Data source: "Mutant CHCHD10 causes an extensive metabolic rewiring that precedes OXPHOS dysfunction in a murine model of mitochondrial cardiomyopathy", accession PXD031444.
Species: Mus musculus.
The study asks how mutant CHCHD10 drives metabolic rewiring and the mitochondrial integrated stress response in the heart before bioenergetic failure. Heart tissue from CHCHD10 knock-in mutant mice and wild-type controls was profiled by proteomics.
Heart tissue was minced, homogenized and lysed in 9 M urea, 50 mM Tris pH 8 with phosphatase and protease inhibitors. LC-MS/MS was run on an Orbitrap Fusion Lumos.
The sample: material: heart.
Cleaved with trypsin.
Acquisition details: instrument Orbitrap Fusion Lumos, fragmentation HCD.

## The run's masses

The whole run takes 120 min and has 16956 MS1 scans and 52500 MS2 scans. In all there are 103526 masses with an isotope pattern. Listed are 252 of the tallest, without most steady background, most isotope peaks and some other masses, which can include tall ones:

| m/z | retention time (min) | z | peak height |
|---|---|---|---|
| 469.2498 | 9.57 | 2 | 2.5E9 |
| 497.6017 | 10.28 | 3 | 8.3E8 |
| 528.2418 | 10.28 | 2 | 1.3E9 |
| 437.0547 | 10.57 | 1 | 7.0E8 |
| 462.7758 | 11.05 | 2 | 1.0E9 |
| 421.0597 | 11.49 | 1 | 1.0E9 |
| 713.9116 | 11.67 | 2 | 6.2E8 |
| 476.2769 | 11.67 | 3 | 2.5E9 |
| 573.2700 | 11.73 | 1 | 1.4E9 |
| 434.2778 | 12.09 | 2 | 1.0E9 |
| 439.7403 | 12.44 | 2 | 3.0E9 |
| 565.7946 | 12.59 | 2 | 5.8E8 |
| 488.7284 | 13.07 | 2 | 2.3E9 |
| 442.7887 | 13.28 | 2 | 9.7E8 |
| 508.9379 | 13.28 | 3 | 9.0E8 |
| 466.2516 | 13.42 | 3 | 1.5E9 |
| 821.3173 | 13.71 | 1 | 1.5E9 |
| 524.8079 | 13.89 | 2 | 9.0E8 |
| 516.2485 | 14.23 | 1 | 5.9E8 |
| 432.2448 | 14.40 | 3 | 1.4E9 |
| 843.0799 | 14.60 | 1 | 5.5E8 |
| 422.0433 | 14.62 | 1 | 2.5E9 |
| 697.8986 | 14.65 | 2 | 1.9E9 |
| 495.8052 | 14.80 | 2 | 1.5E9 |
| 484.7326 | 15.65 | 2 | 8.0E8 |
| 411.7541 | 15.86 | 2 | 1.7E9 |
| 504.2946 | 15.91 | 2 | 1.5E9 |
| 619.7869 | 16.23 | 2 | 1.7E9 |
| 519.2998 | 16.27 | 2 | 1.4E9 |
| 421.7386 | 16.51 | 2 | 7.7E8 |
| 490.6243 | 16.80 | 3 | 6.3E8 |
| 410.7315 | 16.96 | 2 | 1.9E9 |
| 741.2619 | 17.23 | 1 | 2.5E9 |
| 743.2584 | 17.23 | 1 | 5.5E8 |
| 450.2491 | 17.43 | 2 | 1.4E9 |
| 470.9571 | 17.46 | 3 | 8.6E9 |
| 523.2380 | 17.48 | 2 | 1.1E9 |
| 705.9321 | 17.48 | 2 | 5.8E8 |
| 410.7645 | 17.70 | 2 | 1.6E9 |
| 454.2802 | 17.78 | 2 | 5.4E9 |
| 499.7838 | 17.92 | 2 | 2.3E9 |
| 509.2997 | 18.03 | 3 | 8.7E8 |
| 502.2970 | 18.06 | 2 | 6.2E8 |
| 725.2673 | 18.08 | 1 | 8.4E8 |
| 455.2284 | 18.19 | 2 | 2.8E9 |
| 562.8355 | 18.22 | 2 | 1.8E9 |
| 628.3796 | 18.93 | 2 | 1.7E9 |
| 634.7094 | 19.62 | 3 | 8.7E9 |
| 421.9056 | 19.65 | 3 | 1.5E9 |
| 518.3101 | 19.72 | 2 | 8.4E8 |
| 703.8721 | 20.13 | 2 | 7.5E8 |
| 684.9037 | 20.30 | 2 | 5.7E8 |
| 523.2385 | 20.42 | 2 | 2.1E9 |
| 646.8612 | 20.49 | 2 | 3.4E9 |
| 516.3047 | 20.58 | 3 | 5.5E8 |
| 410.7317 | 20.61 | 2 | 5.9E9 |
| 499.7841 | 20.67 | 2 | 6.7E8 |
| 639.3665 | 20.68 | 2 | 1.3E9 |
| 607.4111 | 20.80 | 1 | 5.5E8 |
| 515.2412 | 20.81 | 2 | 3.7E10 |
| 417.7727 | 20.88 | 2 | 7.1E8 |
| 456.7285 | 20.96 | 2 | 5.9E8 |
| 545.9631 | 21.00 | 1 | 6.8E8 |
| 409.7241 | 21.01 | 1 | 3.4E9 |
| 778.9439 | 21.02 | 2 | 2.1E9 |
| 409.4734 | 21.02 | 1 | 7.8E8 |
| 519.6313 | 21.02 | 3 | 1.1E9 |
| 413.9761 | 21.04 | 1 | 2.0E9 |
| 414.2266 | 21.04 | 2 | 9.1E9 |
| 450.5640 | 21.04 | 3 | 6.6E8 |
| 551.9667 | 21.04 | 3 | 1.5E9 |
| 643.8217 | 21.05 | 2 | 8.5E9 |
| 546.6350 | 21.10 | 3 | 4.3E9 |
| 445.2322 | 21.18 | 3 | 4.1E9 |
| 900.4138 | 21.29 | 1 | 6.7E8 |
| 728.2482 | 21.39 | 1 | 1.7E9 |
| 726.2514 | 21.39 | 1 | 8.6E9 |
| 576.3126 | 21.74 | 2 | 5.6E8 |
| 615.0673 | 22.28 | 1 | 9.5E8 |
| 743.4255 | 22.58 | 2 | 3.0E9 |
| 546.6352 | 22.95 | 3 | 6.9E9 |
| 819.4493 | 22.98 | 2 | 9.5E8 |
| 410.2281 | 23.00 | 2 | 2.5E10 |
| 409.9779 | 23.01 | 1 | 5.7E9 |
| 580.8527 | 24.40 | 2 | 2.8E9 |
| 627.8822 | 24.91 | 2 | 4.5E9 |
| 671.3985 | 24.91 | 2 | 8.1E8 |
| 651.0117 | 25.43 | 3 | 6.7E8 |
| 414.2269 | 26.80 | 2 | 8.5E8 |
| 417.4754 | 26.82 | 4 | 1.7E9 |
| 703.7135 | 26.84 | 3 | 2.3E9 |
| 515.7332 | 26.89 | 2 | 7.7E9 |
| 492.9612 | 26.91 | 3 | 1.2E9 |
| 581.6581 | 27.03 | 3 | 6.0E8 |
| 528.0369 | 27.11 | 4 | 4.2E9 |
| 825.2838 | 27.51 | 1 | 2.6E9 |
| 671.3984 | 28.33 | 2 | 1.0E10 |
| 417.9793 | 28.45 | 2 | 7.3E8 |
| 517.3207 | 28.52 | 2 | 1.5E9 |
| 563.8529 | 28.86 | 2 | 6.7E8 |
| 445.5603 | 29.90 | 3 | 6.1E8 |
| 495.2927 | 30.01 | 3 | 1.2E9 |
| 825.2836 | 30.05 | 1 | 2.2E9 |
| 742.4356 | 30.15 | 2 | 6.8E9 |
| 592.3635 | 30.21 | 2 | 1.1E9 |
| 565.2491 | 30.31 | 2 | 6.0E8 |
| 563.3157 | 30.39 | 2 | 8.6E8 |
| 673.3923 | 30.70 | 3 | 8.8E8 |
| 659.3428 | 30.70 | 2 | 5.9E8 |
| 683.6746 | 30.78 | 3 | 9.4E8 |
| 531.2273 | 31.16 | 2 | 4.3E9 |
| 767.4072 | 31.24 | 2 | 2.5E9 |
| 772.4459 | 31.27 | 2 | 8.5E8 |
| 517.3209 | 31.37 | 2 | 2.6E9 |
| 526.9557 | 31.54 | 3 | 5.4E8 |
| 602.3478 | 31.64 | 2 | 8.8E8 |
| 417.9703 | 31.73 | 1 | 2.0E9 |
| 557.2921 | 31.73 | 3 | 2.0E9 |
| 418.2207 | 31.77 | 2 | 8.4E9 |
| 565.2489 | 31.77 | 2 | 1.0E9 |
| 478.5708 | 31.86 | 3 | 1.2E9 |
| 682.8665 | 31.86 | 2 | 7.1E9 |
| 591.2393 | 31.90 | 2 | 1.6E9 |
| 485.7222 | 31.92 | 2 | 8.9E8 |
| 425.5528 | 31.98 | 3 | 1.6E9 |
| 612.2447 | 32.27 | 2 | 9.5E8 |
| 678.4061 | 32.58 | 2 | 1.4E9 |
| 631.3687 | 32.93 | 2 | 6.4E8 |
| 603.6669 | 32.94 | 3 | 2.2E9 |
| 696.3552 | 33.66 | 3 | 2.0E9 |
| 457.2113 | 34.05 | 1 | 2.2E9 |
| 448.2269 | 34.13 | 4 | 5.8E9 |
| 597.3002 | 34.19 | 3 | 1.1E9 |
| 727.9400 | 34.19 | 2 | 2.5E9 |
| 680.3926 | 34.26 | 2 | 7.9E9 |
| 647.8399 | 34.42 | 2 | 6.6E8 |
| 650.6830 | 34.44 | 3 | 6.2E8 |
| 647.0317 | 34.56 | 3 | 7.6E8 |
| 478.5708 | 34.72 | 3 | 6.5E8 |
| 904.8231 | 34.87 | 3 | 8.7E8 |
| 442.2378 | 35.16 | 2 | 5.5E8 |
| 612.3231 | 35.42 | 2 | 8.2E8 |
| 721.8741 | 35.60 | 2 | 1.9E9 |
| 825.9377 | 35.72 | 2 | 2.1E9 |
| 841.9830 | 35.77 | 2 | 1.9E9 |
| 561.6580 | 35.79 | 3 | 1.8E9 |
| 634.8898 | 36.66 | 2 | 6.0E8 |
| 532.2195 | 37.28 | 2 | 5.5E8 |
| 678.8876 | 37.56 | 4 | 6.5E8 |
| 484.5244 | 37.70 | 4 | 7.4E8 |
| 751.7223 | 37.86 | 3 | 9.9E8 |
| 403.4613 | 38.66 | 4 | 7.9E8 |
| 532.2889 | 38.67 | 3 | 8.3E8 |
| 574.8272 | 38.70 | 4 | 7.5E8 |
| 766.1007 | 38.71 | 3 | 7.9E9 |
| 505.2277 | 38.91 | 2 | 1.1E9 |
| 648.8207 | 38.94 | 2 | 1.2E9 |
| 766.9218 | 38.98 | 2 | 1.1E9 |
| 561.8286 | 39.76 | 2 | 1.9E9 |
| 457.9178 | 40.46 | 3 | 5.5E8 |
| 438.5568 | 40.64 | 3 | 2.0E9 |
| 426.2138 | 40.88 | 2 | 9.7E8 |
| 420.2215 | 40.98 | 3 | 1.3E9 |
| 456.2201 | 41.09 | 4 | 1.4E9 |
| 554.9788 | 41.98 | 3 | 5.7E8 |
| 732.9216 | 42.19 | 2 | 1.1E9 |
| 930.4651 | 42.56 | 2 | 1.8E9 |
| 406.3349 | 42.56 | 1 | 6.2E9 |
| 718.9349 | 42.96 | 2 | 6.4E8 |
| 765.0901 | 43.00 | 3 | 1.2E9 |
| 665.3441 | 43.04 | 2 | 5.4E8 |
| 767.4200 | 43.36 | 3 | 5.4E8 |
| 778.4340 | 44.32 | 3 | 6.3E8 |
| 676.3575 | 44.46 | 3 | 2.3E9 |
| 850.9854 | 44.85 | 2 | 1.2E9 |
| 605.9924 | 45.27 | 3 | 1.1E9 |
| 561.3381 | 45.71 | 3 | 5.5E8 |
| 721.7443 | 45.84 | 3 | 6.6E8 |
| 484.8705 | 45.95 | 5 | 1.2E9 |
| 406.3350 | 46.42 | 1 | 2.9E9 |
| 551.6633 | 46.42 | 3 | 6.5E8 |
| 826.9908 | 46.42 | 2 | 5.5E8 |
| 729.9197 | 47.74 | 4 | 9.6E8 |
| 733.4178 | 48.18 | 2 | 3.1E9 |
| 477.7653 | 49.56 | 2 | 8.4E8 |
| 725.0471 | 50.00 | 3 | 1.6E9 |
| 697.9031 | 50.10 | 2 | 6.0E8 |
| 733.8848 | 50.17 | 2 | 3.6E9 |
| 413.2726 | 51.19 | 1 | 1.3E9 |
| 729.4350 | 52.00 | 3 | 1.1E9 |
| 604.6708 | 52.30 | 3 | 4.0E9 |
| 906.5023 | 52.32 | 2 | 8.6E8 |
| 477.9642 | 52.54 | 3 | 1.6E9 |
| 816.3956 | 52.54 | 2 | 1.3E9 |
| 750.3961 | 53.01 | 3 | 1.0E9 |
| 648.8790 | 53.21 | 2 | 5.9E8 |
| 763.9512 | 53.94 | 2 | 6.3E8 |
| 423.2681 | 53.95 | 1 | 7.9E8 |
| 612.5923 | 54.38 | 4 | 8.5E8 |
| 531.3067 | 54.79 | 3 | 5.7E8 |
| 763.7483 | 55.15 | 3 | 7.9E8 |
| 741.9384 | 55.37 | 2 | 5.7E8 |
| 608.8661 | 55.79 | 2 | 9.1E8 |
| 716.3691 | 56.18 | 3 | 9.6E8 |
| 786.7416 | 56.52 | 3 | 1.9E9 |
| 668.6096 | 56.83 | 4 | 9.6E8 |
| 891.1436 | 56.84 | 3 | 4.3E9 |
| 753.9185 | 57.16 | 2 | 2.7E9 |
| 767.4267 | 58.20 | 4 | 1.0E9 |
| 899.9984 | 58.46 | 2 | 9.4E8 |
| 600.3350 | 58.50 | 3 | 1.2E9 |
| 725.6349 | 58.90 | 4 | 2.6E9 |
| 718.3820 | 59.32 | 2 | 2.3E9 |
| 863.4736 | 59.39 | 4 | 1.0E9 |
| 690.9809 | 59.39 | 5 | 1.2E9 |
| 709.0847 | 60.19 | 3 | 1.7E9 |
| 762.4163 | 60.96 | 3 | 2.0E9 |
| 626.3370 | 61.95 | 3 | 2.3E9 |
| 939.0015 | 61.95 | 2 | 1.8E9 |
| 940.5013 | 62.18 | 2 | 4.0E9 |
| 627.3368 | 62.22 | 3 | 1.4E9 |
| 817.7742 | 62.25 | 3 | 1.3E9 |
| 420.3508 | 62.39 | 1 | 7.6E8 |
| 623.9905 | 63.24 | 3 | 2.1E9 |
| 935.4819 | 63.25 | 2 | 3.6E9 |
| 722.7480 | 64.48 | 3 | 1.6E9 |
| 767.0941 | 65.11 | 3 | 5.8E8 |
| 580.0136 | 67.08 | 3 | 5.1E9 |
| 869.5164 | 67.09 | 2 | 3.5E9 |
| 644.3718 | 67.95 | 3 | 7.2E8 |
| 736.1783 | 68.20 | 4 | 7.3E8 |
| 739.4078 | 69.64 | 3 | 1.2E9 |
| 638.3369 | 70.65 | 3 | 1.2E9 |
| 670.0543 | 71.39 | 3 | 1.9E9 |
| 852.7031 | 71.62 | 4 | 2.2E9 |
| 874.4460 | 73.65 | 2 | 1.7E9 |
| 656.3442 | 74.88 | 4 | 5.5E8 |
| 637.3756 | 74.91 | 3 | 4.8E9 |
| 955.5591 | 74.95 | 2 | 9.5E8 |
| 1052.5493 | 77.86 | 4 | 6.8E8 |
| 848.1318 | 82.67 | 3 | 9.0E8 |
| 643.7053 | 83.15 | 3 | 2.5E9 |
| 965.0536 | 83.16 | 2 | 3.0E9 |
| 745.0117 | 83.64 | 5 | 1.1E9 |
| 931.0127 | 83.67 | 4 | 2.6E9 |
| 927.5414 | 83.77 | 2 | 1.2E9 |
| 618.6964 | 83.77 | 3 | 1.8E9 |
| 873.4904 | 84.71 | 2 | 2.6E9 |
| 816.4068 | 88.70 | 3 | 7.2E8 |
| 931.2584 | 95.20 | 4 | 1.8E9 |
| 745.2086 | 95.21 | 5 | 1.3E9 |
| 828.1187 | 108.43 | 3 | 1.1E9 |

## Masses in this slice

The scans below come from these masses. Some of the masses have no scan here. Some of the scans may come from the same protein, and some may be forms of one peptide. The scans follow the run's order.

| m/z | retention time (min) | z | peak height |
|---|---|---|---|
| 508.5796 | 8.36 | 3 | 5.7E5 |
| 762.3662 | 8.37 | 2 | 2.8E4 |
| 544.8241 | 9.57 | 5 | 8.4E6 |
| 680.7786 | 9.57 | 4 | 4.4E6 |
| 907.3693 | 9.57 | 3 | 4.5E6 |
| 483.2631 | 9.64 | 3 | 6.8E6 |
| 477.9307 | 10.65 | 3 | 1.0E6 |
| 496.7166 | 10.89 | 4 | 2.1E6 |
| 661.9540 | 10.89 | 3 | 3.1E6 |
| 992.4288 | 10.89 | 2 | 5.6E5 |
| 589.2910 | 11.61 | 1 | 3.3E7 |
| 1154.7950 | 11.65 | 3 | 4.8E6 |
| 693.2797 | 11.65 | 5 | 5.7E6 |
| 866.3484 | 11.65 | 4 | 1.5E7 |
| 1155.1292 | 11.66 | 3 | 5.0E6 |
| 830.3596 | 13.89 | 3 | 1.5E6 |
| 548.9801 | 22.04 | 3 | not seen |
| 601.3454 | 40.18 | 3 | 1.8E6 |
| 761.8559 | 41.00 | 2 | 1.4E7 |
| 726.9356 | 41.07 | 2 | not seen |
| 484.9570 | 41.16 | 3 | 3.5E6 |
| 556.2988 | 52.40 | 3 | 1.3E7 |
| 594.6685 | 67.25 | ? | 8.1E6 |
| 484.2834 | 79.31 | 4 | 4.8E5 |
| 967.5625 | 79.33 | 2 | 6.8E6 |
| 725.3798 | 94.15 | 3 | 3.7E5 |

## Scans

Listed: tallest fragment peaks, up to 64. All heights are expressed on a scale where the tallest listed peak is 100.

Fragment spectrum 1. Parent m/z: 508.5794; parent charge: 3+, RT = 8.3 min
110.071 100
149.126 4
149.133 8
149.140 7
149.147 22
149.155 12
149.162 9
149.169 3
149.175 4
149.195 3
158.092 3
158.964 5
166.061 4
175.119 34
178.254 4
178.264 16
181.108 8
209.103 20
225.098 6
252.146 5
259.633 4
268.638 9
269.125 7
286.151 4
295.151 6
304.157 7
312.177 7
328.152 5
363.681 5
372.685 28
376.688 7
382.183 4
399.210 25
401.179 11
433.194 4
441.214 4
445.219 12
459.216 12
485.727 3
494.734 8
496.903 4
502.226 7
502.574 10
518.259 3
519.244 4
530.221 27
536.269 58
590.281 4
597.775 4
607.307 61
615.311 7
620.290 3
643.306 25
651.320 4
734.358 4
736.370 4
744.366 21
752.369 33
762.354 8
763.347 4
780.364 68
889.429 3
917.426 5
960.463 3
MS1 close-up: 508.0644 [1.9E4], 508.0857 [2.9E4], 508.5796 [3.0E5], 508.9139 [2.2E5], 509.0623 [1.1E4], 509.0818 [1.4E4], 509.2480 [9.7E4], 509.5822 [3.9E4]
Peptide: ERDELHHAHSHR
How sure: 0.99
Source protein: Histidine rich calcium binding protein (Hrc, G5E8J6)
Assigned peaks: 110.071 (immonium H), 780.364 (b6), 607.307 (y5), 536.269 (y4), 175.119 (y1), 752.369 (a6), 372.685 (y6 2+), 530.221 (b4), 399.210 (y3), 643.306 (b5), 744.366 (y6), 209.103 (int HA), 459.216 (b7 2+), 401.179 (b3), 502.574 (precursor-H2O 3+), 268.638 (y4 2+), 181.108 (int HA-CO), 494.734 (b8 2+), 762.354 (b6-H2O), 615.311 (a5), 304.157 (y5 2+), 269.125 (b2-NH3), 312.177 (y2), 502.226 (a4), 225.098 (int HS), 295.151 (y2-NH3), 917.426 (b7), 363.681 (y6-H2O 2+), 441.214 (y7 2+), 519.244 (y4-NH3), 433.194 (int HAHS), 597.775 (b10-H2O 2+), 259.633 (y4-H2O 2+), 590.281 (y5-NH3), 286.151 (b2), 382.183 (y3-NH3), 158.092 (y1-NH3), 518.259 (y4-H2O), 889.429 (a7), 485.727 (b8-H2O 2+)

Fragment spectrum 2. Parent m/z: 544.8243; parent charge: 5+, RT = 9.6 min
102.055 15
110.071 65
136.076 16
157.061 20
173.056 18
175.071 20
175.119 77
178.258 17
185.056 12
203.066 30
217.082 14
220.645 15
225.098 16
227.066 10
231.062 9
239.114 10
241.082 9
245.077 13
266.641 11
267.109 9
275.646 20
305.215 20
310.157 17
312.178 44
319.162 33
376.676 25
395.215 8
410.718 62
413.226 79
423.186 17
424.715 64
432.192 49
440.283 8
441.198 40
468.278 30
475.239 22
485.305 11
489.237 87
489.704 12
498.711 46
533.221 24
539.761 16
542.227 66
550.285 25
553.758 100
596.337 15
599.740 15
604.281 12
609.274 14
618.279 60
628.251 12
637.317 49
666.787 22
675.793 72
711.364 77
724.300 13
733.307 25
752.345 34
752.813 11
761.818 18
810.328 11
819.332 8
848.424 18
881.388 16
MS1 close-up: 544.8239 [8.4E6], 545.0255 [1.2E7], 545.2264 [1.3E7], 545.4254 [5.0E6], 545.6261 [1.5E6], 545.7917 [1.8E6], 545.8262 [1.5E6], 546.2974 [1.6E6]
Peptide: [TMTpro]-YQDHEEEDDGDSDEDSHTHR
How sure: 0.99
Source protein: Histidine rich calcium binding protein (Hrc, G5E8J6)
Assigned peaks: 553.758 (b6 2+), 489.237 (b5 2+), 413.226 (y3), 175.119 (y1), 711.364 (b3), 675.793 (b8 2+), 542.227 (y9 2+), 110.071 (immonium H), 424.715 (b4 2+), 618.279 (b7 2+), 637.317 (y5), 432.192 (y7-H2O 2+), 498.711 (y8 2+), 312.178 (y2), 441.198 (y7 2+), 752.345 (y6), 319.162 (y5 2+), 203.066 (int DS), 468.278 (b1), 550.285 (y4), 376.676 (y6 2+), 733.307 (b9 2+), 533.221 (y9-H2O 2+), 666.787 (b8-H2O 2+), 275.646 (y4 2+), 175.071 (int DS-CO), 305.215 (cleaved tag), 848.424 (b4), 761.818 (b10 2+), 173.056 (int DG), 310.157 (y5-H2O 2+), 881.388 (y7), 225.098 (int SH), 136.076 (immonium Y), 596.337 (b2), 102.055 (immonium E), 599.740 (y10 2+), 609.274 (b7-H2O 2+), 217.082 (int ED-CO), 245.077 (int ED), 724.300 (b9-H2O 2+), 489.704 (y8-H2O 2+), 628.251 (y11 2+), 185.056 (int DS-H2O), 266.641 (y4-H2O 2+), 752.813 (b10-H2O 2+), 810.328 (b11-H2O 2+), 239.114 (int HT), 227.066 (int ED-H2O), 231.062 (int DD), 267.109 (int HE), 440.283 (a1), 819.332 (b11 2+), 395.215 (y3-H2O)

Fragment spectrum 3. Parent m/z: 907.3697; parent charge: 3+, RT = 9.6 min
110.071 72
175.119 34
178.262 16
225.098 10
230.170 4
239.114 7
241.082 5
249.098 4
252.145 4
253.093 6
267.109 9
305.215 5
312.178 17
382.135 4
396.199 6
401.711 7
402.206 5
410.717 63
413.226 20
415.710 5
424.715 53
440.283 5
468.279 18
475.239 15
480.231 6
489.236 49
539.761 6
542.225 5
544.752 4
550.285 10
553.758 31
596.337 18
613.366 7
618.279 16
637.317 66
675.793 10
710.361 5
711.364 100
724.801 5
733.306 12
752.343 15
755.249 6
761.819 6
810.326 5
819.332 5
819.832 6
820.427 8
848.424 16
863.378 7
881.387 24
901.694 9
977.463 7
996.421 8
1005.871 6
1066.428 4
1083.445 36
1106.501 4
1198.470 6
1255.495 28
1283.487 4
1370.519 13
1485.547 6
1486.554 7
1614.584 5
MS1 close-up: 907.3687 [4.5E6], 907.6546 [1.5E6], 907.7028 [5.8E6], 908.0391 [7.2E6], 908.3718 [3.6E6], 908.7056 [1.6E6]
The same neutral mass as scan 2, in a different charge state and at about the same time. Recurring here: scan 2's y1, y2, y3, y4, y5, y6, y7 and y9 2+.
Peptide: [TMTpro]-YQDHEEEDDGDSDEDSHTHR
How sure: 0.99
Source protein: Histidine rich calcium binding protein (Hrc, G5E8J6)
Assigned peaks: 711.364 (b3), 110.071 (immonium H), 637.317 (y5), 424.715 (b4 2+), 489.236 (b5 2+), 1083.445 (y9), 175.119 (y1), 553.758 (b6 2+), 1255.495 (y11), 881.387 (y7), 413.226 (y3), 468.279 (b1), 596.337 (b2), 312.178 (y2), 618.279 (b7 2+), 848.424 (b4), 752.343 (y6), 1370.519 (y12), 733.306 (b9 2+), 675.793 (b8 2+), 550.285 (y4), 225.098 (int SH), 267.109 (int HE), 901.694 (precursor-NH3 3+), 996.421 (y8), 820.427 (a4), 239.114 (int HT), 863.378 (y7-H2O), 977.463 (b5), 1486.554 (y13 M+1), 253.093 (int DH), 396.199 (y3-NH3), 819.832 (b11 2+ M+1), 761.819 (b10 2+), 480.231 (b5-H2O 2+), 1198.470 (y10), 1485.547 (y13), 305.215 (cleaved tag), 819.332 (b11 2+), 440.283 (a1), 810.326 (b11-H2O 2+), 542.225 (y9 2+), 415.710 (b4-H2O 2+), 1614.584 (y14), 249.098 (int HE-H2O), 382.135 (int DHE), 1066.428 (y9-NH3), 1106.501 (b6), 544.752 (b6-H2O 2+)

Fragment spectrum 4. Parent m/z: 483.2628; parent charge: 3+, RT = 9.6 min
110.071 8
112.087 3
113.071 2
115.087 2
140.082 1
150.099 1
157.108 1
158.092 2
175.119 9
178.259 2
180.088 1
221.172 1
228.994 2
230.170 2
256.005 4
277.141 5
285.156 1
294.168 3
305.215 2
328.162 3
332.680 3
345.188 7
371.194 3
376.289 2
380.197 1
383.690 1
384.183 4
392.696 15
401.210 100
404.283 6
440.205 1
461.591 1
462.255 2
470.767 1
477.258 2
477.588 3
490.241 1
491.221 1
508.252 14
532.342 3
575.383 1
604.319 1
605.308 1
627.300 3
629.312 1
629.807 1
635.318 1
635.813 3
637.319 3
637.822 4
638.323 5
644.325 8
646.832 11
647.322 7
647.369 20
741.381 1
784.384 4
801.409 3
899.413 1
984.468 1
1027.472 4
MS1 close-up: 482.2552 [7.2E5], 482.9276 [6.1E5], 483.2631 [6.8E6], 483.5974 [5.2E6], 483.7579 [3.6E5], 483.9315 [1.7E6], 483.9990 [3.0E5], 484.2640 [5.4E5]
Peptide: [TMTpro]-VQDHRYP[Oxidation]GR
How sure: 0.75
Competing matches: something else, 0.25
Source protein: Histidine rich calcium binding protein (Hrc, G5E8J6), if the peptide is right
Assigned peaks: 401.210 (y6 2+), 647.369 (b3), 392.696 (y6-NH3 2+), 508.252 (y4), 175.119 (y1), 110.071 (immonium H), 345.188 (y3), 647.322 (y5-NH3), 404.283 (b1), 784.384 (y6-NH3), 1027.472 (y8-NH3), 801.409 (y6), 477.588 (precursor-NH3 3+), 332.680 (y5 2+), 294.168 (int HR), 532.342 (b2), 328.162 (y3-NH3), 112.087 (immonium R-NH3), 376.289 (a1), 305.215 (cleaved tag), 462.255 (b5-NH3 2+), 158.092 (y1-NH3), 477.258 (precursor-H2O 3+), 899.413 (y7-NH3), 157.108 (y1-H2O), 491.221 (y4-NH3), 490.241 (y4-H2O), 470.767 (b5 2+)

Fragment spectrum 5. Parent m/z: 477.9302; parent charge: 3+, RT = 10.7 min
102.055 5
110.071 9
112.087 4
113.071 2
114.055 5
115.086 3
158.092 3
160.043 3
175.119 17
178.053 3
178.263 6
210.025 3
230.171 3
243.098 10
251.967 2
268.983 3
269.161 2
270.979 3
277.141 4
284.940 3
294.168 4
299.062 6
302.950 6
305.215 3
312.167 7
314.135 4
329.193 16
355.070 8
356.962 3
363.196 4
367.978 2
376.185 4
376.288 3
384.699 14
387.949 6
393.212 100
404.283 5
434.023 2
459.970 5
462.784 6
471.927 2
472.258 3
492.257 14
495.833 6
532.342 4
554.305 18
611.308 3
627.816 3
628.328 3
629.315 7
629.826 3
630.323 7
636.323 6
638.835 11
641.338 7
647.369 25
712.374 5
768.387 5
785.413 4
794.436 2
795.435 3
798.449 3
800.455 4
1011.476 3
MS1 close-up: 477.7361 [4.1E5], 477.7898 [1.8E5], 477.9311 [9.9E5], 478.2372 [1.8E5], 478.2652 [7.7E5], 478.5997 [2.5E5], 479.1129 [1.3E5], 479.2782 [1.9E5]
Peptide: [TMTpro]-VQDHRYPGR
How sure: 0.99
Source protein: Histidine rich calcium binding protein (Hrc, G5E8J6)
Assigned peaks: 393.212 (y6 2+), 647.369 (b3), 175.119 (y1), 329.193 (y3), 492.257 (y4), 384.699 (y6-NH3 2+), 110.071 (immonium H), 312.167 (y3-NH3), 404.283 (b1), 768.387 (y6-NH3), 785.413 (y6), 294.168 (int HR), 112.087 (immonium R-NH3), 532.342 (b2), 472.258 (precursor-NH3 3+), 305.215 (cleaved tag), 1011.476 (y8-NH3), 376.288 (a1), 158.092 (y1-NH3), 471.927 (precursor-H2O 3+)

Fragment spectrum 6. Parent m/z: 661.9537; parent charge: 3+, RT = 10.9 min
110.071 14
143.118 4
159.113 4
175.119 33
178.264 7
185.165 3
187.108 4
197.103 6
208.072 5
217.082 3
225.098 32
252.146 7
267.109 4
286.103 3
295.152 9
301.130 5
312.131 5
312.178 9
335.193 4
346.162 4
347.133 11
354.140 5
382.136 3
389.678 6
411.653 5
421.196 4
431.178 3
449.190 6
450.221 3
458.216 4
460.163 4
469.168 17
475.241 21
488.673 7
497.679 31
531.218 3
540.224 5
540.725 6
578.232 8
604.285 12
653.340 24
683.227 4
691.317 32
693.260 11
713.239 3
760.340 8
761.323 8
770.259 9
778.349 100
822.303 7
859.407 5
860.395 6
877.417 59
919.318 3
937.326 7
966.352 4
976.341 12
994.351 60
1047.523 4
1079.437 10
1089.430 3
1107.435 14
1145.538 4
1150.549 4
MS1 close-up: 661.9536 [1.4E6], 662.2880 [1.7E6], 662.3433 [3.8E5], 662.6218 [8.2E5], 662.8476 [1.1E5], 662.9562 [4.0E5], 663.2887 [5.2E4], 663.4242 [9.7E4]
Peptide: SHSHEDEDGIVSSEYHR
How sure: 0.99
Source protein: Histidine rich calcium binding protein (Hrc, G5E8J6)
Assigned peaks: 778.349 (y6), 994.351 (b9), 877.417 (y7), 175.119 (y1), 225.098 (b2), 691.317 (y5), 497.679 (b9 2+), 475.241 (y3), 469.168 (b8 2+), 1107.435 (b10), 110.071 (immonium H), 976.341 (b9-H2O), 604.285 (y4), 693.260 (b6), 347.133 (b6 2+), 1079.437 (a10), 312.178 (y2), 295.152 (y2-NH3), 578.232 (b5), 761.323 (y6-NH3), 760.340 (y6-H2O), 937.326 (b8), 822.303 (b7), 488.673 (b9-H2O 2+), 197.103 (a2), 449.190 (b4), 389.678 (y6 2+), 860.395 (y7-NH3), 354.140 (int SHE), 411.653 (b7 2+), 312.131 (b3), 859.407 (y7-H2O), 301.130 (int YH), 346.162 (y5 2+), 458.216 (y3-NH3), 460.163 (b8-H2O 2+), 267.109 (int HE), 159.113 (int VS-CO), 966.352 (a9), 1047.523 (y9), 421.196 (a4), 187.108 (int VS), 431.178 (b4-H2O), 1089.430 (b10-H2O), 217.082 (int SE), 919.318 (b8-H2O), 382.136 (int HED)

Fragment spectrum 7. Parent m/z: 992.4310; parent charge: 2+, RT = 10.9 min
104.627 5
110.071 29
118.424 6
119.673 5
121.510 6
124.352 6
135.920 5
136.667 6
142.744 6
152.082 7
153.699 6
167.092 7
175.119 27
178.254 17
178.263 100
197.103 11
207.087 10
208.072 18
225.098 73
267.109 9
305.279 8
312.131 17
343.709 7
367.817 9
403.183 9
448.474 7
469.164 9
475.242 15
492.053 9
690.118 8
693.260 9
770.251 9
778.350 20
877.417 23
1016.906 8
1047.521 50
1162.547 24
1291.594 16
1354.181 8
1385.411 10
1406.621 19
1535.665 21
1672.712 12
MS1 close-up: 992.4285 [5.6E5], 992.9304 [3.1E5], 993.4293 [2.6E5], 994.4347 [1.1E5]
Same neutral mass as scan 6, at another charge and at about the same time. Recurring here: that scan's b3, b6, b8 2+, y1, y3, y6, y7 and y9.
Peptide: SHSHEDEDGIVSSEYHR
How sure: 0.99
Source protein: Histidine rich calcium binding protein (Hrc, G5E8J6)
Assigned peaks: 225.098 (b2), 1047.521 (y9), 110.071 (immonium H), 175.119 (y1), 1162.547 (y10), 877.417 (y7), 1535.665 (y13), 778.350 (y6), 1406.621 (y12), 312.131 (b3), 1291.594 (y11), 475.242 (y3), 1672.712 (y14), 197.103 (a2), 207.087 (b2-H2O), 469.164 (b8 2+), 693.260 (b6), 403.183 (int VSSE), 267.109 (int HE)

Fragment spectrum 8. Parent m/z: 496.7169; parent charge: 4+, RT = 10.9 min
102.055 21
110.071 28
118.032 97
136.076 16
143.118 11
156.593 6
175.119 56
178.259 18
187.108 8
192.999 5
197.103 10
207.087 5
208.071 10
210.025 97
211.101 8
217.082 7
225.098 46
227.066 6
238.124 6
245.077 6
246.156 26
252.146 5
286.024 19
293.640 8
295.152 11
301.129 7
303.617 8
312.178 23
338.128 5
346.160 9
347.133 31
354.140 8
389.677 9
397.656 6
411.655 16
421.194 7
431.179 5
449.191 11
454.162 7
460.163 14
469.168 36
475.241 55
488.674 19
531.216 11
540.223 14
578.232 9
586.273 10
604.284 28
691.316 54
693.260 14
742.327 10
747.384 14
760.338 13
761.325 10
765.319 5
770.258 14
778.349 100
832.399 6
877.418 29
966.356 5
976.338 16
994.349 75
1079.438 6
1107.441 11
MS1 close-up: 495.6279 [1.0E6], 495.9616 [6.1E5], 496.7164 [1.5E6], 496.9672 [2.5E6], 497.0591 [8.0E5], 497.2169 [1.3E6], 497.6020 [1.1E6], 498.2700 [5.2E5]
The same neutral mass as scan 6, in a different charge state and at about the same time. Recurring here: that scan's y2, y3, y4, y5, y5 2+, y6, y6 2+ and y7.
Peptide: SHSHEDEDGIVSSEYHR
How sure: 0.99
Source protein: Histidine rich calcium binding protein (Hrc, G5E8J6)
Assigned peaks: 778.349 (y6), 994.349 (b9), 175.119 (y1), 475.241 (y3), 691.316 (y5), 225.098 (b2), 469.168 (b8 2+), 347.133 (b6 2+), 877.418 (y7), 110.071 (immonium H), 604.284 (y4), 312.178 (y2), 102.055 (immonium E), 488.674 (b9-H2O 2+), 976.338 (b9-H2O), 136.076 (immonium Y), 411.655 (b7 2+), 693.260 (b6), 460.163 (b8-H2O 2+), 760.338 (y6-H2O), 449.191 (b4), 1107.441 (b10), 295.152 (y2-NH3), 197.103 (a2), 761.325 (y6-NH3), 586.273 (y4-H2O), 389.677 (y6 2+), 346.160 (y5 2+), 578.232 (b5), 293.640 (y4-H2O 2+), 354.140 (int SHE), 187.108 (int VS), 421.194 (a4), 217.082 (int SE), 301.129 (int YH), 238.124 (y3 2+), 227.066 (int ED-H2O), 245.077 (int ED), 156.593 (y2 2+), 1079.438 (a10), 207.087 (b2-H2O), 431.179 (b4-H2O), 966.356 (a9), 338.128 (b6-H2O 2+)

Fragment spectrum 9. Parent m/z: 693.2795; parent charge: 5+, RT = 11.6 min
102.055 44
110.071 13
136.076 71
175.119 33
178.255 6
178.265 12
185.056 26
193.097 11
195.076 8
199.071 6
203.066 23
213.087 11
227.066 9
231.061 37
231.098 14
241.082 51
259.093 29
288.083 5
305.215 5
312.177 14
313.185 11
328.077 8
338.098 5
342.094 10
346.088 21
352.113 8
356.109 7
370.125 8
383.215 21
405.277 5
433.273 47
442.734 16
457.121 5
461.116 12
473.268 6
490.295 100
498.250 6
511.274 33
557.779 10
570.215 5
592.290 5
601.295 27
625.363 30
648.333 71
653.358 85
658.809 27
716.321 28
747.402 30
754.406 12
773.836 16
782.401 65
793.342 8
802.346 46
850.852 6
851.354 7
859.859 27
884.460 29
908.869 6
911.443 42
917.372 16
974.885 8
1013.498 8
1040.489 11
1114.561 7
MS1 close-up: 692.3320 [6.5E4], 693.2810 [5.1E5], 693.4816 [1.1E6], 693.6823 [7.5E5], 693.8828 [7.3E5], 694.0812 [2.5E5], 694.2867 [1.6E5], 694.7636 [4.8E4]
Peptide: [TMTpro]-QGYEEEEDDDDDDGDDDSTEHVHQAHR
How sure: 0.99
Source protein: Histidine rich calcium binding protein (Hrc, G5E8J6)
Assigned peaks: 490.295 (b2), 653.358 (b3), 136.076 (immonium Y), 648.333 (y5), 782.401 (b4), 241.082 (int EE-H2O), 433.273 (b1), 802.346 (y14 2+), 102.055 (immonium E), 911.443 (b5), 231.061 (int DD), 175.119 (y1), 511.274 (y4), 625.363 (a3), 747.402 (y6), 259.093 (int EE), 884.460 (y7), 716.321 (y12 2+), 658.809 (y11 2+), 859.859 (y15 2+), 601.295 (y10 2+), 185.056 (int DS-H2O), 203.066 (int DS), 346.088 (int DDD), 383.215 (y3), 773.836 (y13 2+), 442.734 (y7 2+), 917.372 (y16 2+), 312.177 (y2), 231.098 (int TE), 110.071 (immonium H), 461.116 (int DDDD), 754.406 (a4), 1040.489 (b6), 213.087 (int TE-H2O), 557.779 (y9 2+), 793.342 (y14-H2O 2+), 974.885 (y17 2+), 1013.498 (y8), 851.354 (y15-NH3 2+), 850.852 (y15-H2O 2+), 498.250 (y8-H2O 2+), 473.268 (b2-NH3), 405.277 (a1), 305.215 (cleaved tag), 592.290 (y10-H2O 2+), 288.083 (int DDG)

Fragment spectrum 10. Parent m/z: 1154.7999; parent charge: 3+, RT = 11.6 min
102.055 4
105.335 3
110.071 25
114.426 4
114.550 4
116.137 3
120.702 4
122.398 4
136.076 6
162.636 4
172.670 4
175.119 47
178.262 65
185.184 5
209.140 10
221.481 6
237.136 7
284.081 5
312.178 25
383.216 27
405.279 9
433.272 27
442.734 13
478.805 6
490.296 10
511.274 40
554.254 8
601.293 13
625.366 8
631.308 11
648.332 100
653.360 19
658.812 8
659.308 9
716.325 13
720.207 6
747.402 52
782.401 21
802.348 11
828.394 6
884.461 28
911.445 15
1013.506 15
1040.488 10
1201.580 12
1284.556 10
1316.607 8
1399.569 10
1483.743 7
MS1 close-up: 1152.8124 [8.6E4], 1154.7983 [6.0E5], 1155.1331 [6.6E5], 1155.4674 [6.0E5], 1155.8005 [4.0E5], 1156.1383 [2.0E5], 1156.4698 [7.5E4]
The same neutral mass as scan 9, in a different charge state and at about the same time. The peaks in common include scan 9's y6, y7, y7 2+, y8, y10 2+, y11 2+, y12 2+ and y14 2+.
Peptide: [TMTpro]-QGYEEEEDDDDDDGDDDSTEHVHQAHR
How sure: 0.99
Source protein: Histidine rich calcium binding protein (Hrc, G5E8J6)
Assigned peaks: 648.332 (y5), 747.402 (y6), 175.119 (y1), 511.274 (y4), 884.461 (y7), 383.216 (y3), 433.272 (b1), 110.071 (immonium H), 312.178 (y2), 782.401 (b4), 653.360 (b3), 1013.506 (y8), 911.445 (b5), 442.734 (y7 2+), 716.325 (y12 2+), 601.293 (y10 2+), 1201.580 (y10), 802.348 (y14 2+), 631.308 (y5-NH3), 209.140 (int HV-CO), 1284.556 (b8), 1040.488 (b6), 490.296 (b2), 405.279 (a1), 659.308 (y11 2+ M+1), 658.812 (y11 2+), 625.366 (a3), 1316.607 (y11), 237.136 (int HV), 136.076 (immonium Y), 102.055 (immonium E)

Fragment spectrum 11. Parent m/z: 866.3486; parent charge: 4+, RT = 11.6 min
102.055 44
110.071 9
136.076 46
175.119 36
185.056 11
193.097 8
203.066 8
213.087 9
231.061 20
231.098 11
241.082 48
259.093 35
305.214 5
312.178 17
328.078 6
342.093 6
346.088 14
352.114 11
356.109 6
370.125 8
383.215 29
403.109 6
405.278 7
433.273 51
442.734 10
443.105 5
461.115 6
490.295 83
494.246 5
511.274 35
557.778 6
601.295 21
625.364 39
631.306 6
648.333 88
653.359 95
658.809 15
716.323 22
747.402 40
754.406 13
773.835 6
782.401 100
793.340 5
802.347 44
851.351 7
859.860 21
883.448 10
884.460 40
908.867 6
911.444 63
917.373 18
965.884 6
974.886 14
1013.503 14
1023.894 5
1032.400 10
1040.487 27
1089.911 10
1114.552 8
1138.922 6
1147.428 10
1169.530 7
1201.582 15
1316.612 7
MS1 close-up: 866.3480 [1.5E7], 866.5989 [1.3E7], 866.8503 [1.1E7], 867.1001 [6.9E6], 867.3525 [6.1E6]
Same neutral mass as scan 9, at another charge and at about the same time. The peaks in common include scan 9's y10 2+, y11 2+, y12 2+, y13 2+, y14 2+, y15 2+, y16 2+ and y17 2+.
Peptide: [TMTpro]-QGYEEEEDDDDDDGDDDSTEHVHQAHR
How sure: 0.99
Source protein: Histidine rich calcium binding protein (Hrc, G5E8J6)
Assigned peaks: 782.401 (b4), 653.359 (b3), 648.333 (y5), 490.295 (b2), 911.444 (b5), 433.273 (b1), 241.082 (int EE-H2O), 136.076 (immonium Y), 102.055 (immonium E), 802.347 (y14 2+), 747.402 (y6), 884.460 (y7), 625.364 (a3), 175.119 (y1), 511.274 (y4), 259.093 (int EE), 383.215 (y3), 1040.487 (b6), 716.323 (y12 2+), 601.295 (y10 2+), 859.860 (y15 2+), 231.061 (int DD), 917.373 (y16 2+), 312.178 (y2), 1201.582 (y10), 658.809 (y11 2+), 1013.503 (y8), 974.886 (y17 2+), 346.088 (int DDD), 754.406 (a4), 231.098 (int TE), 185.056 (int DS-H2O), 883.448 (a5), 1089.911 (y19 2+), 1147.428 (y20 2+), 442.734 (y7 2+), 1032.400 (y18 2+), 213.087 (int TE-H2O), 110.071 (immonium H), 203.066 (int DS), 1114.552 (y9), 1316.612 (y11), 851.351 (y15-NH3 2+), 1169.530 (b7), 405.278 (a1), 908.867 (y16-NH3 2+), 1138.922 (y20-NH3 2+), 461.115 (int DDDD), 557.778 (y9 2+), 631.306 (y5-NH3), 403.109 (int DDDG), 773.835 (y13 2+), 965.884 (y17-H2O 2+), 793.340 (y14-H2O 2+), 305.214 (cleaved tag), 494.246 (y4-NH3), 1023.894 (y18-NH3 2+)

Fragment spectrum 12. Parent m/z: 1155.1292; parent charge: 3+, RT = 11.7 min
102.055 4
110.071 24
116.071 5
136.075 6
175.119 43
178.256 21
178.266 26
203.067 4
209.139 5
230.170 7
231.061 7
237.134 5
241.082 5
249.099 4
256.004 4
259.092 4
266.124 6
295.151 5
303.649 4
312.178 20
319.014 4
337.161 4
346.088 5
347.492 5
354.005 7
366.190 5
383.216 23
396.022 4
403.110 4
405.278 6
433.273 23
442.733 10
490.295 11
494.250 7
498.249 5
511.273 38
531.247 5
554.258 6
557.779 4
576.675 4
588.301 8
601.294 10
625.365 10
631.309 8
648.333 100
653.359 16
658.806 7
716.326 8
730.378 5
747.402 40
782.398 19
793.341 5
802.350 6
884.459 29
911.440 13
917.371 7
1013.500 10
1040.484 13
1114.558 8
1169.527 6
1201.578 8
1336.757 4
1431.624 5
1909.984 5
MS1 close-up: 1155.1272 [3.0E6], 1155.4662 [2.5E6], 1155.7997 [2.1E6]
Peptide: [TMTpro]-QGYEEEEDDDDDDGDDDSTEHVHQAHR with an M+1 precursor
How sure: 0.99
Source protein: Histidine rich calcium binding protein (Hrc, G5E8J6)
Assigned peaks: 648.333 (y5), 175.119 (y1), 747.402 (y6), 511.273 (y4), 884.459 (y7), 110.071 (immonium H), 383.216 (y3), 433.273 (b1), 312.178 (y2), 782.398 (b4), 653.359 (b3), 911.440 (b5), 1040.484 (b6), 490.295 (b2), 442.733 (y7 2+), 601.294 (y10 2+), 1013.500 (y8), 625.365 (a3), 1201.578 (y10), 1114.558 (y9), 631.309 (y5-NH3), 716.326 (y12 2+), 494.250 (y4-NH3), 658.806 (y11 2+), 231.061 (int DD), 917.371 (y16 2+), 1169.527 (b7), 136.075 (immonium Y), 802.350 (y14 2+), 266.124 (int HQ), 405.278 (a1), 346.088 (int DDD), 237.134 (int HV), 793.341 (y14-H2O 2+), 498.249 (y8-H2O 2+), 1431.624 (y12), 209.139 (int HV-CO), 366.190 (y3-NH3), 730.378 (y6-NH3), 241.082 (int EE-H2O), 295.151 (y2-NH3), 259.092 (int EE), 403.110 (int DDDG), 102.055 (immonium E), 337.161 (int HQA), 557.779 (y9 2+), 203.067 (int DS)

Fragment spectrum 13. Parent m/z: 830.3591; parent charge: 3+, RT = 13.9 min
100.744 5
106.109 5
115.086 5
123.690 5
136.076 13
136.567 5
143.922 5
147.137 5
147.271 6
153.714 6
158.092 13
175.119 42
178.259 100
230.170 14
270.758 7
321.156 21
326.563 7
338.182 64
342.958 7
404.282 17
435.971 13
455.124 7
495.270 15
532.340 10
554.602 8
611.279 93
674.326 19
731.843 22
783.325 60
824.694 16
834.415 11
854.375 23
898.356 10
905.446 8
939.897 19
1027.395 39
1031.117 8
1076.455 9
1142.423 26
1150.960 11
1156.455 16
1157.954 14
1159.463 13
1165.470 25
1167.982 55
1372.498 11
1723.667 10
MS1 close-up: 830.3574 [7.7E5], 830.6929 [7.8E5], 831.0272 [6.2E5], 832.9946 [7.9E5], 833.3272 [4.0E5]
Peptide: [TMTpro]-VQGREDENDDEDGDSGEYR
How sure: 0.99
Source protein: Histidine rich calcium binding protein (Hrc, G5E8J6)
Assigned peaks: 611.279 (y5), 338.182 (y2), 783.325 (y7), 175.119 (y1), 1027.395 (y9), 1142.423 (y10), 731.843 (b10 2+), 321.156 (y2-NH3), 939.897 (b14 2+), 674.326 (b9 2+), 404.282 (b1), 495.270 (b6 2+), 136.076 (immonium Y), 158.092 (y1-NH3), 898.356 (y8), 532.340 (b2), 1076.455 (b17 2+)

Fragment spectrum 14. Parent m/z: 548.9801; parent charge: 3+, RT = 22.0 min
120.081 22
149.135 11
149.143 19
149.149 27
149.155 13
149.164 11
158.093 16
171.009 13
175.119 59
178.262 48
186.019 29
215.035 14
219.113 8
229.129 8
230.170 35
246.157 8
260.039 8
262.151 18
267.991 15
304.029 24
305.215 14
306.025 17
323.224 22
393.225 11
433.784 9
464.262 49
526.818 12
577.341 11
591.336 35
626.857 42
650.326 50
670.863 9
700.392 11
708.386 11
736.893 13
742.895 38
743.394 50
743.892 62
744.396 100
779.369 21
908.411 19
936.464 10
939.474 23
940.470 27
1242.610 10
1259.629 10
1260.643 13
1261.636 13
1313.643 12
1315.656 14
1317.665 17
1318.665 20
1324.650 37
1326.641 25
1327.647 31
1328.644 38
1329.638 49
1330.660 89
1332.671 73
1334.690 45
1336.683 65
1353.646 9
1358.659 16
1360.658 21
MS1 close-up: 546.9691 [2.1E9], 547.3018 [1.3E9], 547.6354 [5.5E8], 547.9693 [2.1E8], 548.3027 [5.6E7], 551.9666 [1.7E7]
Peptide: [TMTpro]-K[TMTpro]EEGEAFAR
How sure: 0.99
Source protein: Ras-related protein Rab-2A (Rab2a, P53994)
Assigned peaks: 175.119 (y1), 650.326 (y6), 464.262 (y4), 626.857 (b6 2+), 591.336 (b5 2+), 120.081 (immonium F), 779.369 (y7), 908.411 (y8), 158.093 (y1-NH3), 305.215 (cleaved tag), 526.818 (b4 2+), 700.392 (b7 2+), 393.225 (y3), 433.784 (b2 2+), 229.129 (y2-NH3), 246.157 (y2)

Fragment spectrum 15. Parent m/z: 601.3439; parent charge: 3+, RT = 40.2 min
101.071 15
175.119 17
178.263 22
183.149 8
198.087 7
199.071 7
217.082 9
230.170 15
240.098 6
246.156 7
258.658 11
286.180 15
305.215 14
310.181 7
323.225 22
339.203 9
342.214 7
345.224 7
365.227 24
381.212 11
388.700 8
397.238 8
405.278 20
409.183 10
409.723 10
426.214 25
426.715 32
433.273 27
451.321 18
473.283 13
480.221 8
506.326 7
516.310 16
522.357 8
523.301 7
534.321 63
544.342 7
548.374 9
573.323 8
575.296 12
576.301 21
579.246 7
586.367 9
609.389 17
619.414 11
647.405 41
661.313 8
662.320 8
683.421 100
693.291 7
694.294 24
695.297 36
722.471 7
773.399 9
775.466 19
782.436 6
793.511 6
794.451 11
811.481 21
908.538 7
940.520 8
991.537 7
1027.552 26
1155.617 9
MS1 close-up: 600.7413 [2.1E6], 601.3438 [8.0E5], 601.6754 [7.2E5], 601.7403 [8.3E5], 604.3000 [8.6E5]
Peptide: [TMTpro]-QTLQSEQPLQVAR
How sure: 0.99
Source protein: 26S proteasome regulatory subunit 7 (Psmc2, P46471)
Assigned peaks: 683.421 (y6), 534.321 (b2), 647.405 (b3), 433.273 (b1), 1027.552 (y9), 811.481 (y7), 405.278 (a1), 775.466 (b4), 175.119 (y1), 516.310 (b2-H2O), 101.071 (immonium Q), 305.215 (cleaved tag), 473.283 (y4), 794.451 (y7-NH3), 619.414 (a3), 586.367 (y5), 339.203 (int QPL), 217.082 (int SE), 1155.617 (y10), 940.520 (y8), 246.156 (y2), 991.537 (b6), 342.214 (y6 2+), 199.071 (int SE-H2O), 345.224 (y3), 506.326 (a2)

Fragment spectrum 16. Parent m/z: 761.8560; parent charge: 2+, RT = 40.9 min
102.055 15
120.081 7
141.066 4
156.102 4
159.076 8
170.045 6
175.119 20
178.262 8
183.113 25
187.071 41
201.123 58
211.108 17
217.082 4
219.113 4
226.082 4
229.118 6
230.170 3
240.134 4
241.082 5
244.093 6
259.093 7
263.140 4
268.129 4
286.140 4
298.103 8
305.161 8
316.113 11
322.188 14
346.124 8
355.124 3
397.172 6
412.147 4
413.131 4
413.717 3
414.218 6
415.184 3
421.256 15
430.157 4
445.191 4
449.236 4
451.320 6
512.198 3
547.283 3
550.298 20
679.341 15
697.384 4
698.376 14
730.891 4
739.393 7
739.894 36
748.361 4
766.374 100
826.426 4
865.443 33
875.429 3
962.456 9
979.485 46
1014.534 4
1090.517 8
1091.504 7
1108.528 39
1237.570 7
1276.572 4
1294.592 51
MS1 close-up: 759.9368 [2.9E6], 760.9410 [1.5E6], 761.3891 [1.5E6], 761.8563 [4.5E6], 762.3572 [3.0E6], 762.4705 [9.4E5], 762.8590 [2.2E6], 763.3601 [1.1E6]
Peptide: EVGEENVSEEVFR
How sure: 0.99
Source protein: Histidine rich calcium binding protein (Hrc, G5E8J6)
Assigned peaks: 766.374 (y6), 201.123 (a2), 1294.592 (y11), 979.485 (y8), 187.071 (int GE), 1108.528 (y9), 865.443 (y7), 550.298 (y4), 175.119 (y1), 211.108 (b2-H2O), 679.341 (y5), 421.256 (y3), 102.055 (a1), 322.188 (y2), 316.113 (int GEE), 962.456 (y8-NH3), 159.076 (int GE-CO), 298.103 (int GEE-H2O), 346.124 (int SEE), 1090.517 (y9-H2O), 305.161 (y2-NH3), 259.093 (int EE), 1237.570 (y10), 1091.504 (y9-NH3), 120.081 (immonium F), 397.172 (b4-H2O), 229.118 (b2), 244.093 (int EN), 241.082 (int EE-H2O), 268.129 (b3-H2O), 286.140 (b3), 748.361 (y6-H2O), 226.082 (int EN-H2O), 445.191 (int VSEE), 1276.572 (y11-H2O), 217.082 (int SE), 430.157 (int GEEN), 415.184 (b4)

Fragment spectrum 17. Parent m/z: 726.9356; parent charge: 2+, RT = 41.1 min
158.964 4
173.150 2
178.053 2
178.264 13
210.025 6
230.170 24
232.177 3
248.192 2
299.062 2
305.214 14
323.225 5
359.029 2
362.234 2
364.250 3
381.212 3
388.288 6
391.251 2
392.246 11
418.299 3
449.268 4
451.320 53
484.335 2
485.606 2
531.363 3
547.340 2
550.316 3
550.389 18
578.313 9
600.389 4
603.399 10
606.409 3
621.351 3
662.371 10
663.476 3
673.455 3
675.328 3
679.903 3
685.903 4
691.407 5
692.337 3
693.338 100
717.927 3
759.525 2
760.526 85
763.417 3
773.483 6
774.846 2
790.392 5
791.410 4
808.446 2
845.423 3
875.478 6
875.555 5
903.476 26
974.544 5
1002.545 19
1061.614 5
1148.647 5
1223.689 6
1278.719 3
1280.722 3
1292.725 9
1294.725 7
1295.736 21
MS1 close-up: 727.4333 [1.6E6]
Peptide: [TMTpro]-SGEDPLVK[TMTpro]
How sure: 0.99
Source protein: Guanine nucleotide-binding protein G(I)/G(S)/G(O) subunit gamma-11 (Gng11, P61953) (or a close relative)
Assigned peaks: 693.338 (b4), 760.526 (y4), 451.320 (y1), 903.476 (b6), 1002.545 (b7), 550.389 (y2), 305.214 (cleaved tag), 392.246 (b1), 578.313 (b3), 875.478 (a6), 790.392 (b5), 875.555 (y5), 974.544 (a7), 1061.614 (y7), 449.268 (b2), 675.328 (b4-H2O), 717.927 (precursor-H2O 2+), 663.476 (y3), 550.316 (a3), 364.250 (a1)

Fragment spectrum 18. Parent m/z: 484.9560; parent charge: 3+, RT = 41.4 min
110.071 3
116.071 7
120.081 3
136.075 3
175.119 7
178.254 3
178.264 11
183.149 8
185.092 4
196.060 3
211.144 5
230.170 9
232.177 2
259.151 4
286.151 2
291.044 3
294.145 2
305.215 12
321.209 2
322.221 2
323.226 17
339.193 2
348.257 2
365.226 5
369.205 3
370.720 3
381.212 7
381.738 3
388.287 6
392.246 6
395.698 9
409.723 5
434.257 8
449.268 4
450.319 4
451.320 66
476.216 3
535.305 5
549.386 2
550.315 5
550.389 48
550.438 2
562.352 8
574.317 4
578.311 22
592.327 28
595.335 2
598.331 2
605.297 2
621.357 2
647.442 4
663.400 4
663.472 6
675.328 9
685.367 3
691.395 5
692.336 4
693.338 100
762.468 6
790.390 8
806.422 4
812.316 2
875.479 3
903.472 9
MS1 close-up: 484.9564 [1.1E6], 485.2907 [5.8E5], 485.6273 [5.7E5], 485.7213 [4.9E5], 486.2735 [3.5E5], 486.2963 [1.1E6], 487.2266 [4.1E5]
The same neutral mass as scan 17, at another charge and at about the same time. Shared peaks include scan 17's b2, b3, b4, b5, b6, y1, y2 and y3.
Peptide: [TMTpro]-SGEDPLVK[TMTpro]
How sure: 0.99
Source protein: Guanine nucleotide-binding protein G(I)/G(S)/G(O) subunit gamma-11 (Gng11, P61953) (or a close relative)
Assigned peaks: 693.338 (b4), 451.320 (y1), 550.389 (y2), 578.311 (b3), 305.215 (cleaved tag), 675.328 (b4-H2O), 903.472 (b6), 790.390 (b5), 183.149 (int PL-CO), 663.472 (y3), 392.246 (b1), 211.144 (int PL), 550.315 (a3), 449.268 (b2), 875.479 (a6)

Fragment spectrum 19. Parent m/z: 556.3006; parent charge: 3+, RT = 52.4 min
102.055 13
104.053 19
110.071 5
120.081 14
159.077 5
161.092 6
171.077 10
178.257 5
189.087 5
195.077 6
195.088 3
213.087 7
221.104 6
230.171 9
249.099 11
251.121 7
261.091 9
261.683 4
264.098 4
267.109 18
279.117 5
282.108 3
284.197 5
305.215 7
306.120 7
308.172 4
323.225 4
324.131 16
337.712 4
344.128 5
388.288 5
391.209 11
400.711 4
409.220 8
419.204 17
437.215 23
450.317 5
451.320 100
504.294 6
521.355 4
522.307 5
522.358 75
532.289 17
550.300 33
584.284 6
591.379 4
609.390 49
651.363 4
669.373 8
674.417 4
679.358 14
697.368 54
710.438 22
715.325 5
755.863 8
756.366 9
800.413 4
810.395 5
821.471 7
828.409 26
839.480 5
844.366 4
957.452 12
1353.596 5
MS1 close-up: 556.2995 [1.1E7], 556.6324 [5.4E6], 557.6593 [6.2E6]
Peptide: EHGLIFMETSAK[TMTpro]
How sure: 0.99
Source protein: Ras-related protein Rab-2A (Rab2a, P53994) (or a close relative)
Assigned peaks: 451.320 (y1), 522.358 (y2), 697.368 (b6), 609.390 (y3), 550.300 (b5), 828.409 (b7), 437.215 (b4), 710.438 (y4), 104.053 (immonium M), 267.109 (b2), 532.289 (b5-H2O), 419.204 (b4-H2O), 324.131 (b3), 120.081 (immonium F), 679.358 (b6-H2O), 102.055 (a1), 957.452 (b8), 249.099 (b2-H2O), 171.077 (int TS-H2O), 261.091 (int ME), 409.220 (a4), 669.373 (a6), 306.120 (b3-H2O), 251.121 (int FM-CO), 821.471 (y5-H2O), 305.215 (cleaved tag), 161.092 (int TS-CO), 159.077 (int SA), 839.480 (y5), 522.307 (a5), 810.395 (b7-H2O), 279.117 (int FM), 189.087 (int TS), 110.071 (immonium H), 284.197 (int GLI), 591.379 (y3-H2O), 800.413 (a7), 308.172 (int HGL), 261.683 (y2 2+), 195.088 (int HG)

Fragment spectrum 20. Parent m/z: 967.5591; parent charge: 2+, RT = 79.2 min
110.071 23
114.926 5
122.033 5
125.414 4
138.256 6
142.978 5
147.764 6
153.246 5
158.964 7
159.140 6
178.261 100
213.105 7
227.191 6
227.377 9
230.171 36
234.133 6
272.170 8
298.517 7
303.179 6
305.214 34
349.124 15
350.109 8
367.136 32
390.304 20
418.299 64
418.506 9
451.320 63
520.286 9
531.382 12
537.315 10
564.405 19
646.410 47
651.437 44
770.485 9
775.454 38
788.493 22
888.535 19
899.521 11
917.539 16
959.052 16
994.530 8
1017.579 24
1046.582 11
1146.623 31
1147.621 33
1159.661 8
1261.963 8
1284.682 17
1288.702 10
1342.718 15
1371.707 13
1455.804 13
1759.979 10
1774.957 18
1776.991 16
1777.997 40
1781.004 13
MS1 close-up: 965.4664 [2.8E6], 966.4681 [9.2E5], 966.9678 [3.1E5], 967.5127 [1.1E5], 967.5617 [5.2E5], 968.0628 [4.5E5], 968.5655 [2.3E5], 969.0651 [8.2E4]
Peptide: [TMTpro]-ILDEIEEHSIK[TMTpro]
How sure: 0.99
Source protein: Septin-2 (Septin2, P42208)
Assigned peaks: 418.299 (b1), 451.320 (y1), 646.410 (b3), 651.437 (y3), 775.454 (b4), 305.214 (cleaved tag), 1147.621 (b7 M+1), 1146.623 (b7), 1017.579 (b6), 110.071 (immonium H), 788.493 (y4), 390.304 (a1), 888.535 (b5), 564.405 (y2), 917.539 (y5), 959.052 (precursor-NH3 2+), 531.382 (b2), 1046.582 (y6), 899.521 (y5-H2O), 1288.702 (y8), 770.485 (y4-H2O), 1159.661 (y7)

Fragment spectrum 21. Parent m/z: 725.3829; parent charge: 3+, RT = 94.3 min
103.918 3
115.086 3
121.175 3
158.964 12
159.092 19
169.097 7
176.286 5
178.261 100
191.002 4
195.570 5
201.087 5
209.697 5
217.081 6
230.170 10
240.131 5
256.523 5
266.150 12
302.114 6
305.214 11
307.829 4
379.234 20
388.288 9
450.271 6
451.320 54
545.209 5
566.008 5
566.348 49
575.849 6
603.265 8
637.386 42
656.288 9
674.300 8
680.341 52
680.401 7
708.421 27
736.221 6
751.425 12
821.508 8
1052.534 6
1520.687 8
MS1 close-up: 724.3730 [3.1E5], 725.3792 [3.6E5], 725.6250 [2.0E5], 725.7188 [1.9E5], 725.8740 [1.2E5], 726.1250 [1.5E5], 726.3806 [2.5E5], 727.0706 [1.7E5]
Peptide: ESDTGLAPPALWDLAADK[TMTpro]
How sure: 0.99
Source protein: 26S proteasome regulatory subunit 7 (Psmc2, P46471)
Assigned peaks: 451.320 (y1), 680.341 (int PPALWD), 566.348 (y2), 637.386 (y3), 708.421 (y4), 379.234 (int LAPP), 159.092 (immonium W), 266.150 (int APP), 305.214 (cleaved tag), 656.288 (b7-H2O), 821.508 (y5), 674.300 (b7), 603.265 (b6), 169.097 (int AP), 1052.534 (b11), 302.114 (int WD), 217.081 (b2)

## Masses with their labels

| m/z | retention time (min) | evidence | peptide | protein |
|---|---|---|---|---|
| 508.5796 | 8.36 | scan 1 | ERDELHHAHSHR | Hrc |
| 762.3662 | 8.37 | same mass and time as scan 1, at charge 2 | ERDELHHAHSHR | Hrc |
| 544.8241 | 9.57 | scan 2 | [TMTpro]-YQDHEEEDDGDSDEDSHTHR | Hrc |
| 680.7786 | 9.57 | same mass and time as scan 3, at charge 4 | [TMTpro]-YQDHEEEDDGDSDEDSHTHR | Hrc |
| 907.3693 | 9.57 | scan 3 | [TMTpro]-YQDHEEEDDGDSDEDSHTHR | Hrc |
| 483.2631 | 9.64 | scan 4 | [TMTpro]-VQDHRYP[Oxidation]GR (uncertain) | Hrc, if the peptide is right |
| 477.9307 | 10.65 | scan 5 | [TMTpro]-VQDHRYPGR | Hrc |
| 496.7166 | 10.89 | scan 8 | SHSHEDEDGIVSSEYHR | Hrc |
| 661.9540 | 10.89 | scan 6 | SHSHEDEDGIVSSEYHR | Hrc |
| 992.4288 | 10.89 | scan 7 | SHSHEDEDGIVSSEYHR | Hrc |
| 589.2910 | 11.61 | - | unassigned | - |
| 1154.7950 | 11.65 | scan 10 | [TMTpro]-QGYEEEEDDDDDDGDDDSTEHVHQAHR | Hrc |
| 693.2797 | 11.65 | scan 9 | [TMTpro]-QGYEEEEDDDDDDGDDDSTEHVHQAHR | Hrc |
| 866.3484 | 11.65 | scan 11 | [TMTpro]-QGYEEEEDDDDDDGDDDSTEHVHQAHR | Hrc |
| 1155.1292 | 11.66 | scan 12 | [TMTpro]-QGYEEEEDDDDDDGDDDSTEHVHQAHR with an M+1 precursor | Hrc |
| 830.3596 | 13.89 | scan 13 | [TMTpro]-VQGREDENDDEDGDSGEYR | Hrc |
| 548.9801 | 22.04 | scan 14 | [TMTpro]-K[TMTpro]EEGEAFAR | Rab2a |
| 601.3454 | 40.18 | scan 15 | [TMTpro]-QTLQSEQPLQVAR | Psmc2 |
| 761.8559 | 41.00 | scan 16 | EVGEENVSEEVFR | Hrc |
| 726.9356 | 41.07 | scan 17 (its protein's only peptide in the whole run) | [TMTpro]-SGEDPLVK[TMTpro] | Gng11 (or a close relative) (rests on one peptide) |
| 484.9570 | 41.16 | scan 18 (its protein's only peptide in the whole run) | [TMTpro]-SGEDPLVK[TMTpro] | Gng11 (or a close relative) (rests on one peptide) |
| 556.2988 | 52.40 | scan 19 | EHGLIFMETSAK[TMTpro] | Rab2a (or a close relative) |
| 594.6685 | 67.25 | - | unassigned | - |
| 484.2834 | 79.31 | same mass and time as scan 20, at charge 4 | [TMTpro]-ILDEIEEHSIK[TMTpro] | Septin2 |
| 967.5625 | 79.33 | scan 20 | [TMTpro]-ILDEIEEHSIK[TMTpro] | Septin2 |
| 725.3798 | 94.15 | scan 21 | ESDTGLAPPALWDLAADK[TMTpro] | Psmc2 |

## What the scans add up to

- Scans 1, 2, 3, 5, 6, 7, 8, 9, 10, 11, 12, 13 and 16: 7 peptides of Histidine rich calcium binding protein (Hrc, G5E8J6). These scans cover residues 88-109, 139-155, 203-214, 238-276 and 337-363 of its 738 residues. Scan 4 may belong here too.
- Scans 14 and 19: 2 peptides of Ras-related protein Rab-2A (Rab2a, P53994). These scans cover residues 131-151 of its 212 residues. 1 of the peptides could also come from a close relative.
- Scans 15 and 21: 2 peptides of 26S proteasome regulatory subunit 7 (Psmc2, P46471). These scans cover residues 67-97 of its 433 residues.